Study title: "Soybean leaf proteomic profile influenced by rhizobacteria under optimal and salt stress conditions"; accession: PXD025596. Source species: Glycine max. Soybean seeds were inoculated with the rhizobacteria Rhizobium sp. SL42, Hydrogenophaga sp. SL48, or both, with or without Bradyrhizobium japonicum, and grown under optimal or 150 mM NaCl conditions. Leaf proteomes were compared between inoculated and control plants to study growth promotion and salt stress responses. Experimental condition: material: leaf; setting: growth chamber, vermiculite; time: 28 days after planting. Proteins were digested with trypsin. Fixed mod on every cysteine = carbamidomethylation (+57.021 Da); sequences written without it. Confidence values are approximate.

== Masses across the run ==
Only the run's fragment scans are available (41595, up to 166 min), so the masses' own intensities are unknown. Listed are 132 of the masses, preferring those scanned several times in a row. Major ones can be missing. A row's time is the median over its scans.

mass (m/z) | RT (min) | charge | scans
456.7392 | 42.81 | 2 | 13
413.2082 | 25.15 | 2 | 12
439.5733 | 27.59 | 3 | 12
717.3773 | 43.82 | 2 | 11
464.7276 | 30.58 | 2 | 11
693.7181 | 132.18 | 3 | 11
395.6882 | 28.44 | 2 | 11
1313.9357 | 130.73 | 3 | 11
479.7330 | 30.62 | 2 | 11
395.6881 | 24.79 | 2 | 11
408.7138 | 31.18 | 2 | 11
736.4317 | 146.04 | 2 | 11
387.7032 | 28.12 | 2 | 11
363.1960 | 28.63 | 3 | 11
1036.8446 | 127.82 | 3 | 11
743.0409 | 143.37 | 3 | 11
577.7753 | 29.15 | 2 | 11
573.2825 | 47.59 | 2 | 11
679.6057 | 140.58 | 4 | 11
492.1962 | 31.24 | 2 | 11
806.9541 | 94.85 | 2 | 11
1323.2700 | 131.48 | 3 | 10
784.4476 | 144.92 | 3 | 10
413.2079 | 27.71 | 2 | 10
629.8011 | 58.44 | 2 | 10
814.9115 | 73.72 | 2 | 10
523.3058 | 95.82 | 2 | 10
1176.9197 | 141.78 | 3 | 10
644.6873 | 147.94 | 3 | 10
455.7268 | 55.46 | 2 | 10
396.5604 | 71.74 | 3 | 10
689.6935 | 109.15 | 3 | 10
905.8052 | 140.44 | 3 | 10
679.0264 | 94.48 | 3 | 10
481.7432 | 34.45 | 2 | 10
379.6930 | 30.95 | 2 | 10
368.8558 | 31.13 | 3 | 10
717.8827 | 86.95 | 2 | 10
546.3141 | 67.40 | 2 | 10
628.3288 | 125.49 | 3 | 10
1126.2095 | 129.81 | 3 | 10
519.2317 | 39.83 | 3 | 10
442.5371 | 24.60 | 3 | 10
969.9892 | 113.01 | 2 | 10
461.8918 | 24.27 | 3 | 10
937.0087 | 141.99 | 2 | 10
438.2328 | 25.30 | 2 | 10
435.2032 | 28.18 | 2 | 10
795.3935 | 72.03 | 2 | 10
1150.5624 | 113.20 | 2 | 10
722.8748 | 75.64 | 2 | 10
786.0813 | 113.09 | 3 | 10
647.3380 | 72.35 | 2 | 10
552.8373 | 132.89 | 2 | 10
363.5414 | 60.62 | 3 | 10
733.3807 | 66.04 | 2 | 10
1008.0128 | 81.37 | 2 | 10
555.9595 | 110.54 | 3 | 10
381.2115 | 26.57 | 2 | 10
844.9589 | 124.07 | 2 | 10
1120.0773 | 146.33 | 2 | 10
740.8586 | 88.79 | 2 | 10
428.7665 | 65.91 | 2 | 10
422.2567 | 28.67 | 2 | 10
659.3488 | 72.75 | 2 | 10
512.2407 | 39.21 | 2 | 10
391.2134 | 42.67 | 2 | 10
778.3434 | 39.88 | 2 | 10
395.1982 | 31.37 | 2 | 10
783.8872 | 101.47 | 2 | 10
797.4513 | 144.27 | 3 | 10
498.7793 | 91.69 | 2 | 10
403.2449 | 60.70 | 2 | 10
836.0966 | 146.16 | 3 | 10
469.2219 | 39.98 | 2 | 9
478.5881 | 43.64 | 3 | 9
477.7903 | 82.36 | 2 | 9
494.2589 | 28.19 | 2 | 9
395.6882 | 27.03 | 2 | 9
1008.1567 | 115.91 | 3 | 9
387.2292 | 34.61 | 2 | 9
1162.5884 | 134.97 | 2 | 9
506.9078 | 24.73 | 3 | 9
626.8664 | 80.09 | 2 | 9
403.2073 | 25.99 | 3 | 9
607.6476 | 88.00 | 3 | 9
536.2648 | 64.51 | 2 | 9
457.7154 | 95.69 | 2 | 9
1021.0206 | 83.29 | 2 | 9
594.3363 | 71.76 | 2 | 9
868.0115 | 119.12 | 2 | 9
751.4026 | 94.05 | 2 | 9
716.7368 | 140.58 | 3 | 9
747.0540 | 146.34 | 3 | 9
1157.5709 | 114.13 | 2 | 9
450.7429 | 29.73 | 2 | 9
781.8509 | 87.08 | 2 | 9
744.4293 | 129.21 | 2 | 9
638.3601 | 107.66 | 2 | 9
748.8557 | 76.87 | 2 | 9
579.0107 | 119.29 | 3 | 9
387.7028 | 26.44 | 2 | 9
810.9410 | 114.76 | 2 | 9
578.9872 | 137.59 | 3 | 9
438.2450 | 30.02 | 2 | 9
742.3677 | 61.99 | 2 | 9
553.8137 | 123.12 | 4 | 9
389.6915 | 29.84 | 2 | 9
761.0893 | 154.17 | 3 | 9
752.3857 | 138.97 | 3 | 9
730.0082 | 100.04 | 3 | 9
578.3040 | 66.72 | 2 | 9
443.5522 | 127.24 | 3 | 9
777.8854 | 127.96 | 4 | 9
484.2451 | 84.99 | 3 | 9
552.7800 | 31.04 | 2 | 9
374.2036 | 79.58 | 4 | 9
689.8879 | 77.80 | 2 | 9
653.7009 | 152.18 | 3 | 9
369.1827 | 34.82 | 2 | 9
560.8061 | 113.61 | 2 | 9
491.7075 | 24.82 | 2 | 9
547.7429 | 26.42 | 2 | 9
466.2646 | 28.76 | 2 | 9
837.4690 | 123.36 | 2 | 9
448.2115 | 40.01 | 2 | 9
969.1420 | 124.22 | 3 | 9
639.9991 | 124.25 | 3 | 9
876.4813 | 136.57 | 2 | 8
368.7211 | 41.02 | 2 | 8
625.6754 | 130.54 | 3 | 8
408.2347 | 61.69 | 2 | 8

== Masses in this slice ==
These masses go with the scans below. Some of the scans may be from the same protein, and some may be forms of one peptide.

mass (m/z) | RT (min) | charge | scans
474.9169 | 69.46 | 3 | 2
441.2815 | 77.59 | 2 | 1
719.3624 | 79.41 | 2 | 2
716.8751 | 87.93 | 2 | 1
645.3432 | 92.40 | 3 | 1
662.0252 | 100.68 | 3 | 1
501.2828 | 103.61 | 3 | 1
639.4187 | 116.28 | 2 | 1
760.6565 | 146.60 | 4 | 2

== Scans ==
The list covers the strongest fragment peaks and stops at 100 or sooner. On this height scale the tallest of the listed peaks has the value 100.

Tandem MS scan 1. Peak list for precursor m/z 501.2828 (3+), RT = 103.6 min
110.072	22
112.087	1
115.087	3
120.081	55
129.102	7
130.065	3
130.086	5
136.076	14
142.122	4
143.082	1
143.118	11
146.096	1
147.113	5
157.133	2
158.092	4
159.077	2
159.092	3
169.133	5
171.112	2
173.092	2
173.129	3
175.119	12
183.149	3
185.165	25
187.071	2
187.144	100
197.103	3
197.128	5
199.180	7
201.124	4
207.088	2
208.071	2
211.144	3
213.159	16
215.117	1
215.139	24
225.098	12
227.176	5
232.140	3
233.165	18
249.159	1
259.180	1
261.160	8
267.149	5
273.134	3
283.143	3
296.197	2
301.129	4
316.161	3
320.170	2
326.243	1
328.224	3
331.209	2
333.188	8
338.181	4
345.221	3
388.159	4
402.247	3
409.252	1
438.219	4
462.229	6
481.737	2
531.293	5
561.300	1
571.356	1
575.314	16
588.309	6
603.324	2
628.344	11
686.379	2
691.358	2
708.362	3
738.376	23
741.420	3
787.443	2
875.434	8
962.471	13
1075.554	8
Top hit: TLIVLSHYLETGR, very strong, 99%
Source protein: Eukaryotic translation initiation factor 3 subunit K (LOC100306445, I1MS38)
Interpreted peaks:
imm(H) 110.072
imm(R-NH3) 112.087
imm(Y) 136.076
y1-NH3+ 158.092
internal TG 159.077
internal LS-CO 173.129
y1+ 175.119
internal IV-CO 185.165
a2+ 187.144
internal SH-CO 197.103
b2-H2O+ 197.128
internal LI-CO 199.180
internal LS 201.124
internal SH-H2O 207.088
internal IV 213.159
b2+ 215.139
internal SH 225.098
internal LI 227.176
y2+ 232.140
internal HY-CO 273.134
internal HY 301.129
y3-NH3+ 316.161
internal LSH-H2O 320.170
internal LIV 326.243
b3+ 328.224
y3+ 333.188
internal LSH 338.181
internal SHY 388.159
y7++ 438.219
y4+ 462.229
y8++ 481.737
y5+ 575.314
y6+ 738.376
y7+ 875.434
y8+ 962.471
y9+ 1075.554

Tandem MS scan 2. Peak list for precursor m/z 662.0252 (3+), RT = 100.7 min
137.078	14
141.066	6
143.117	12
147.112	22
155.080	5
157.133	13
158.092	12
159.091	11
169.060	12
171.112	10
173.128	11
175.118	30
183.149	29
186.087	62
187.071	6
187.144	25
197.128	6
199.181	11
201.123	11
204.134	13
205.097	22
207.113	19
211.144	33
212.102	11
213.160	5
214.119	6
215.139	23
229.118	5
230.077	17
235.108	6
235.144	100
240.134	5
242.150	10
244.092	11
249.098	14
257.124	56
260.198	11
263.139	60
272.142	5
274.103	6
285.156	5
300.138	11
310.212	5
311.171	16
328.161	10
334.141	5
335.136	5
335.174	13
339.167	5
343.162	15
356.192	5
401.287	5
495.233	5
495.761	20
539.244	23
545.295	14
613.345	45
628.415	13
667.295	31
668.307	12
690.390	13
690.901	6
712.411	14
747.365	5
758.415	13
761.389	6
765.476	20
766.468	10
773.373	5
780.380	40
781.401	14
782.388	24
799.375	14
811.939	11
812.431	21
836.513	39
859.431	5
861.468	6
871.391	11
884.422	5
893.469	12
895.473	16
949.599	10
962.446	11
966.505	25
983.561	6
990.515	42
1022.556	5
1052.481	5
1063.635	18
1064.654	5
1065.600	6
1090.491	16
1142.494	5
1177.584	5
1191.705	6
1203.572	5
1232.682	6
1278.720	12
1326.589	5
Top hit: VYVGGETSGANIAHNLLLR, very strong, 99%
Source protein: 2-hydroxyisoflavanone dehydratase (HIDH, Q5NUF3)
Interpreted peaks:
y1-NH3+ 158.092
y1+ 175.118
internal VGG 214.119
a2+ 235.144
internal GGE 244.092
b2+ 263.139
internal VGGE 343.162
y3+ 401.287
y5+ 628.415
y13++ 690.390
y6+ 765.476
y16++ 811.939
y7+ 836.513
y17++ 861.468
y8+ 949.599
y9+ 1063.635
y11+ 1191.705
y12+ 1278.720
Further peaks fit a co-eluting peptide: ANAVALGNYLMGK, 2+, precursor 661.35. Ions: y1+ 147.112, b2+ 186.087, y2+ 204.134, b3+ 257.124, y3+ 335.174, b4+ 356.192, y7+ 782.388, y8+ 895.473, y9+ 966.505

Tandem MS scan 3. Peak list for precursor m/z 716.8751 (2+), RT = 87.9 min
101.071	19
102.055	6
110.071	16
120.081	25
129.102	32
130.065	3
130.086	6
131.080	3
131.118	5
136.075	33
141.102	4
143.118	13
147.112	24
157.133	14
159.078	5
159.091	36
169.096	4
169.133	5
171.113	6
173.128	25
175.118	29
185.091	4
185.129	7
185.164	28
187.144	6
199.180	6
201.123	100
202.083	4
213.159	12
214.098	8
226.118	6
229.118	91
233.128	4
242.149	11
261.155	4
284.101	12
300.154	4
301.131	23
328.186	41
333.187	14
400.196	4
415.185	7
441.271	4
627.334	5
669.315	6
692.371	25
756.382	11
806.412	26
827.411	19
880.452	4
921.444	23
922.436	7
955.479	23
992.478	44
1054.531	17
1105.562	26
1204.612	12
Top hit: DIVIADNPYVSAR, very strong, 99%
Source protein: 2-hydroxyisoflavanone dehydratase (HIDH, Q5NUF3)
Interpreted peaks:
internal SA-CO 131.080
imm(Y) 136.075
internal IA-CO 157.133
internal SA 159.078
y1+ 175.118
internal IA 185.129
internal IV-CO 185.164
a2+ 201.123
internal IV 213.159
b2+ 229.118
internal IAD 300.154
b3+ 328.186
y3+ 333.187
b4+ 441.271
b6+ 627.334
y6+ 692.371
y7+ 806.412
y8+ 921.444
y9+ 992.478
y10+ 1105.562

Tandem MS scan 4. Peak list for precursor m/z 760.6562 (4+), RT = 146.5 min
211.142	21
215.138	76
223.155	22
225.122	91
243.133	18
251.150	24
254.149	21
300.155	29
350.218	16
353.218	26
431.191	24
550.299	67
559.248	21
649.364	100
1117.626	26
Top hit: HIVEAVPGFEQAIQGYAIHVLSLTYQR, weak, 60%
Source protein: Eukaryotic translation initiation factor 3 subunit K (LOC100306445, I1MS38), if the peptide is right
Interpreted peaks:
a2+ 223.155
b2+ 251.150
internal VPG 254.149
internal VEA 300.155
b3+ 350.218
internal PGFE 431.191
b5+ 550.299
internal PGFEQ 559.248
b6+ 649.364

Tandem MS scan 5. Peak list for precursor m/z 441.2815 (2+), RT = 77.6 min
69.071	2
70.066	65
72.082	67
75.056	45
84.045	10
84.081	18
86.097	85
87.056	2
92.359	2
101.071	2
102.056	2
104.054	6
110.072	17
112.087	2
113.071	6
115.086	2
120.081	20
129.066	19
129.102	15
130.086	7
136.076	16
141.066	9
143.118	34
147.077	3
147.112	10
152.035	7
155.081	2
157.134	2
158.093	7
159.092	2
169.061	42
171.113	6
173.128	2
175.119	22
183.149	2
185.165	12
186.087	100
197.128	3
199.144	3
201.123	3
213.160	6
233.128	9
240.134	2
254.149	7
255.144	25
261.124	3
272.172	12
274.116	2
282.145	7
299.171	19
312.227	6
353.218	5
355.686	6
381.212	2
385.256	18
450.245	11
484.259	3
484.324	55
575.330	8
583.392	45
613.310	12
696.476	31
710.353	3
Top hit: GQLVVLPR, very strong, 99%
Source protein: Eukaryotic translation initiation factor 3 subunit K (LOC100306445, I1MS38)
Interpreted peaks:
imm(P) 70.066
imm(V) 72.082
imm(Q-NH3) 84.045
imm(L/I) 86.097
imm(Q) 101.071
imm(R-NH3) 112.087
a2+ 158.093
b2-NH3+ 169.061
y1+ 175.119
internal LV-CO 185.165
b2+ 186.087
internal VV 199.144
internal LV 213.160
y2-NH3+ 255.144
y2+ 272.172
b3-NH3+ 282.145
b3+ 299.171
internal LVV 312.227
b4-NH3+ 381.212
y3+ 385.256
y4+ 484.324
y5+ 583.392
y6+ 696.476

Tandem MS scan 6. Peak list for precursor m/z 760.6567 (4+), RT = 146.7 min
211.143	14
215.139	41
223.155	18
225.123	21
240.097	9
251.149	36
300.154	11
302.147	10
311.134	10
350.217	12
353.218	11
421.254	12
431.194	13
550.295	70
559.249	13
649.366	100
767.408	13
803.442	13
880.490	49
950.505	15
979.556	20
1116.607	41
Top hit: HIVEAVPGFEQAIQGYAIHVLSLTYQR, strong, 90%
Source protein: Eukaryotic translation initiation factor 3 subunit K (LOC100306445, I1MS38)
Interpreted peaks:
internal LT 215.139
a2+ 223.155
b2+ 251.149
internal VEA 300.154
internal PGF 302.147
b3+ 350.217
internal AIHV 421.254
internal PGFE 431.194
b5+ 550.295
internal PGFEQ 559.249
b6+ 649.366
y6+ 767.408
b8+ 803.442
y7+ 880.490
b9+ 950.505
y8+ 979.556
y9+ 1116.607

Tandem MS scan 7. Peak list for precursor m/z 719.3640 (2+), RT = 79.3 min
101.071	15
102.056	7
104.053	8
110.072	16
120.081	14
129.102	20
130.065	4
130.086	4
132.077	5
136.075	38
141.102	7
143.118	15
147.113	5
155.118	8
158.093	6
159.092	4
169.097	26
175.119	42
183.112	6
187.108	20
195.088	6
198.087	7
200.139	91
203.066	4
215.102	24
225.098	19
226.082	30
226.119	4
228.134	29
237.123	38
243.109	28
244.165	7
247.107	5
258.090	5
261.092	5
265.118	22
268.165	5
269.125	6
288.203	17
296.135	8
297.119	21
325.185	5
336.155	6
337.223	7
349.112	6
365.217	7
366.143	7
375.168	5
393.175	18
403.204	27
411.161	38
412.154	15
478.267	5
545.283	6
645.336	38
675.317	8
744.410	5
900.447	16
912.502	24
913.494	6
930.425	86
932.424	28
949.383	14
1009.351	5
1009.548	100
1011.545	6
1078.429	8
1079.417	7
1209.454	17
Top hit: QNADPPAVPMEIR, very strong, 99%
Source protein: Photosystem I assembly factor PSA3, chloroplastic (LOC100798132, I1N5S4)
Interpreted peaks:
a1+ 101.071
imm(E) 102.056
imm(M) 104.053
y1-NH3+ 158.093
y1+ 175.119
b2-H2O+ 225.098
b2-NH3+ 226.082
b2+ 243.109
internal PAV 268.165
y2+ 288.203
b3-H2O+ 296.135
b3-NH3+ 297.119
internal PPAV 365.217
b4-H2O+ 411.161
b4-NH3+ 412.154
y5+ 645.336
y6+ 744.410
y8+ 912.502
y9+ 1009.548

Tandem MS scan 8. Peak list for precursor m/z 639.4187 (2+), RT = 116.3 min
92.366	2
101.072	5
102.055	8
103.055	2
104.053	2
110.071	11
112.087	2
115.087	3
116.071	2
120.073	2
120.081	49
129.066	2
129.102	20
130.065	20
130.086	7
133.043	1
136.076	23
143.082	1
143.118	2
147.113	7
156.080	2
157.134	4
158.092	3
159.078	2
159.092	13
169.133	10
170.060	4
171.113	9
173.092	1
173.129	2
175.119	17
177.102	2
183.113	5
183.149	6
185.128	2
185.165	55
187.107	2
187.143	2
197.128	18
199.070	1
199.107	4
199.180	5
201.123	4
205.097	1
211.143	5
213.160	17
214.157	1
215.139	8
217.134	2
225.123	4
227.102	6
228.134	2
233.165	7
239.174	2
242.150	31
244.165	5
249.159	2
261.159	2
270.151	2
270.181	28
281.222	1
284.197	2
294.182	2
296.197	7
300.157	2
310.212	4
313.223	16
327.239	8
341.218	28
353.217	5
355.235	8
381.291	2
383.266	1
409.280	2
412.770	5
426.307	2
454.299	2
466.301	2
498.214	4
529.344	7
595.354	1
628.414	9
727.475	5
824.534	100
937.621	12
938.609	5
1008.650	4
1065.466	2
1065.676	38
Top hit: VIGALPVVGLIAR, very strong, 99%
Source protein: Photosystem I assembly factor PSA3, chloroplastic (LOC100798132, I1N5S4)
Interpreted peaks:
internal GA-CO 101.072
imm(R-NH3) 112.087
internal GA 129.066
internal IG-CO 143.118
internal AL-CO 157.134
y1-NH3+ 158.092
internal PV-CO 169.133
internal IG 171.113
y1+ 175.119
internal LP-CO 183.149
internal AL 185.128
a2+ 185.165
internal PV 197.128
internal LP 211.143
b2+ 213.160
internal IGA 242.150
b3+ 270.181
internal GLI 284.197
internal PVV 296.197
internal LPV 310.212
a4+ 313.223
b4+ 341.218
internal PVVG 353.217
internal IGAL 355.235
internal VGLI 383.266
internal LPVV 409.280
y8++ 412.770
a5+ 426.307
b5+ 454.299
internal PVVGL 466.301
y5+ 529.344
y6+ 628.414
y7+ 727.475
y8+ 824.534
y9+ 937.621
y10+ 1008.650
y11+ 1065.676

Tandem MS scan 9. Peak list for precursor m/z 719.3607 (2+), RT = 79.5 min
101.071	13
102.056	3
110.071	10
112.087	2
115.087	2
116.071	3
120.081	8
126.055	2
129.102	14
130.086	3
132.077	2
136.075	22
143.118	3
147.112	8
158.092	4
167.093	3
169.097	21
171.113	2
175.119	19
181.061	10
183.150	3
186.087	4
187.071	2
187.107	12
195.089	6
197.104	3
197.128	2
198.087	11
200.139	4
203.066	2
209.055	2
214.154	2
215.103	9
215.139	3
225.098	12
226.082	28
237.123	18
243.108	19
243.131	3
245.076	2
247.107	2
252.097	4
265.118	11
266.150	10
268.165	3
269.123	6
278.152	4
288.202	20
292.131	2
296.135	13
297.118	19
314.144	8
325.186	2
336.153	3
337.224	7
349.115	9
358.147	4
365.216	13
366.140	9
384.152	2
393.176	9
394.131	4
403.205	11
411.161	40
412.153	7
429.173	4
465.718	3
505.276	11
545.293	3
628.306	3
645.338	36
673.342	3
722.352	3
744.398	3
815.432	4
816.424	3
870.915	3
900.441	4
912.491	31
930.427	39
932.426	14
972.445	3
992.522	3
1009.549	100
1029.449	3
The same precursor as scan 7 and at about the same time. The peaks in common include that scan's b2+, y1+, y2+, y5+, y6+, y8+ and y9+.
Top hit: QNADPPAVPMEIR, very strong, 99%
Source protein: Photosystem I assembly factor PSA3, chloroplastic (LOC100798132, I1N5S4)
Interpreted peaks:
a1+ 101.071
imm(E) 102.056
imm(R-NH3) 112.087
internal AV-CO 143.118
y1-NH3+ 158.092
internal PA 169.097
internal AV 171.113
y1+ 175.119
internal NA 186.087
internal AD 187.071
internal VP 197.128
internal EI-CO 215.139
b2-H2O+ 225.098
b2-NH3+ 226.082
b2+ 243.108
internal EI 243.131
internal PPA 266.150
internal PAV 268.165
y2+ 288.202
b3-H2O+ 296.135
b3-NH3+ 297.118
b3+ 314.144
internal PPAV 365.216
b4-H2O+ 411.161
b4-NH3+ 412.153
b4+ 429.173
y9++ 505.276
y5-NH3+ 628.306
y5+ 645.338
y6+ 744.398
y7+ 815.432
y8+ 912.491
y9-NH3+ 992.522
y9+ 1009.549

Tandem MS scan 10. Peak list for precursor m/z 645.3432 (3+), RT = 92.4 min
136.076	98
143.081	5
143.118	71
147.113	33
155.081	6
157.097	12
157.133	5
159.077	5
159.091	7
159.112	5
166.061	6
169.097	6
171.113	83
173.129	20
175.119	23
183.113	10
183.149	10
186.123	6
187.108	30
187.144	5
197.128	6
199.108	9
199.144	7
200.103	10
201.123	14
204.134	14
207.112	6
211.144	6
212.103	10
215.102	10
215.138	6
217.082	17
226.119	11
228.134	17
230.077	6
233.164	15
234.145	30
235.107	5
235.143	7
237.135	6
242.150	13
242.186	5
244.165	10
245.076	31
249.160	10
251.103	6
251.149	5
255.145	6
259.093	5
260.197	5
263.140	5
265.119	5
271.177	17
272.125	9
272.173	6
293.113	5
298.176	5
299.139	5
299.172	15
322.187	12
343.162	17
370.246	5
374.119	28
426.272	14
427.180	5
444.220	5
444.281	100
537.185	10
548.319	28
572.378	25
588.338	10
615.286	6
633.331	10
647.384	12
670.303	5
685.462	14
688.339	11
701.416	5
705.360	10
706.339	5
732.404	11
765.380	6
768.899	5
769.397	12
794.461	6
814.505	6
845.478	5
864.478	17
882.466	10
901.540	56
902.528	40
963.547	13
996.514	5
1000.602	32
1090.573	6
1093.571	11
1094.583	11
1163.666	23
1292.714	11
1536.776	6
Top hit: VAAGVDEEYVSELKPLSK, very strong, 99%
Source protein: Photosystem I assembly factor PSA3, chloroplastic (LOC100798132, I1N5S4)
Interpreted peaks:
imm(Y) 136.076
internal AA 143.081
a2+ 143.118
y1+ 147.113
internal GV 157.097
internal VS-CO 159.112
internal VS-H2O 169.097
b2+ 171.113
internal LS-CO 173.129
internal LS-H2O 183.113
internal PL-CO 183.149
internal VS 187.108
internal AAG 200.103
internal LS 201.123
internal PL 211.144
internal VD 215.102
internal SE 217.082
internal AGV 228.134
y2+ 234.145
internal YV-CO 235.143
b3+ 242.150
internal LK 242.186
internal DE 245.076
internal EE 259.093
internal YV 263.140
internal EY-CO 265.119
a4+ 271.177
internal GVD 272.125
internal EY 293.113
internal PLS 298.176
b4+ 299.172
internal AGVD 343.162
internal DEE 374.119
y4-H2O+ 426.272
y4+ 444.281
internal DEEY 537.185
y5+ 572.378
y6+ 685.462
y13++ 768.899
y7+ 814.505
y16++ 882.466
y8+ 901.540
y9+ 1000.602
y10+ 1163.666
y11+ 1292.714
y13+ 1536.776

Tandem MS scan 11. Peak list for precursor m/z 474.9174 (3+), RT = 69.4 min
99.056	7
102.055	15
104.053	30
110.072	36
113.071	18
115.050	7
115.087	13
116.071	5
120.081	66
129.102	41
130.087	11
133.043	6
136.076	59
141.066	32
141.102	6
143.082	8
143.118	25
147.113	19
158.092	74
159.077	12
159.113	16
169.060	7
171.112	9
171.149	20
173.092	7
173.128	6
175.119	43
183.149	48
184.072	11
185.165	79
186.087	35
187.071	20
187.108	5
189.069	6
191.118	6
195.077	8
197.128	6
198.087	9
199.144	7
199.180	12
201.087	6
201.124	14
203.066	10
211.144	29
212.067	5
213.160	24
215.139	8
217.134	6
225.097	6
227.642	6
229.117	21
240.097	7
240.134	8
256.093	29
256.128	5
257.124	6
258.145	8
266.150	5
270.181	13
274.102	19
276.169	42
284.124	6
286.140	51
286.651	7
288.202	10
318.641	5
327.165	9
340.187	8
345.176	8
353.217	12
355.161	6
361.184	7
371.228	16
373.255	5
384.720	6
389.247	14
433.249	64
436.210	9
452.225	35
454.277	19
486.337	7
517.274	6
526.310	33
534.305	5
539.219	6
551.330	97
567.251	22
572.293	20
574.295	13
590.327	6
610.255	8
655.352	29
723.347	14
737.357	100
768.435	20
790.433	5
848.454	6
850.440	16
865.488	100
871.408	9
Top hit: NAADSVPLEHITR, very strong, 99%
Source protein: Eukaryotic translation initiation factor 3 subunit K (LOC100306445, I1MS38)
Interpreted peaks:
imm(E) 102.055
imm(H) 110.072
a2+ 158.092
b2-NH3+ 169.060
y1+ 175.119
b2+ 186.087
b3-NH3+ 240.097
internal ADS-H2O 256.093
b3+ 257.124
internal ADS 274.102
y2+ 276.169
internal PLE 340.187
y6++ 384.720
y3+ 389.247
y7++ 433.249
y4+ 526.310
b11++ 574.295
internal PLEHI 590.327
y5+ 655.352
y6+ 768.435
y7-NH3+ 848.454
y7+ 865.488

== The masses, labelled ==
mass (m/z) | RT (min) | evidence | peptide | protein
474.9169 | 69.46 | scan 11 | NAADSVPLEHITR | Eukaryotic translation initiation factor 3 subunit K (I1MS38)
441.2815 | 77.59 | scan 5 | GQLVVLPR | Eukaryotic translation initiation factor 3 subunit K (I1MS38)
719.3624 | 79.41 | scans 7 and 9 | QNADPPAVPMEIR | Photosystem I assembly factor PSA3, chloroplastic (I1N5S4)
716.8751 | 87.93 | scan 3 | DIVIADNPYVSAR | HIDH
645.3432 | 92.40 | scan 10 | VAAGVDEEYVSELKPLSK | Photosystem I assembly factor PSA3, chloroplastic (I1N5S4)
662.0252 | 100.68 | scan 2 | VYVGGETSGANIAHNLLLR | HIDH
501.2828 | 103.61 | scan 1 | TLIVLSHYLETGR | Eukaryotic translation initiation factor 3 subunit K (I1MS38)
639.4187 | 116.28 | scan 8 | VIGALPVVGLIAR | Photosystem I assembly factor PSA3, chloroplastic (I1N5S4)
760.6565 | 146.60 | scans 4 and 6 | HIVEAVPGFEQAIQGYAIHVLSLTYQR | Eukaryotic translation initiation factor 3 subunit K (I1MS38)

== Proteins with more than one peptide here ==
- Scans 1, 5, 6 and 11: 4 peptides of Eukaryotic translation initiation factor 3 subunit K (LOC100306445, I1MS38). These scans cover residues 103-115, 128-154, 193-200 and 211-223 of its 229 residues. Scan 4 may belong here too.
- Scans 2 and 3: 2 peptides of 2-hydroxyisoflavanone dehydratase (HIDH, Q5NUF3). These scans cover residues 45-57 and 158-176 of its 319 residues.
- Scans 7, 8, 9 and 10: 3 peptides of Photosystem I assembly factor PSA3, chloroplastic (LOC100798132, I1N5S4). These scans cover residues 74-86, 189-201 and 254-271 of its 290 residues.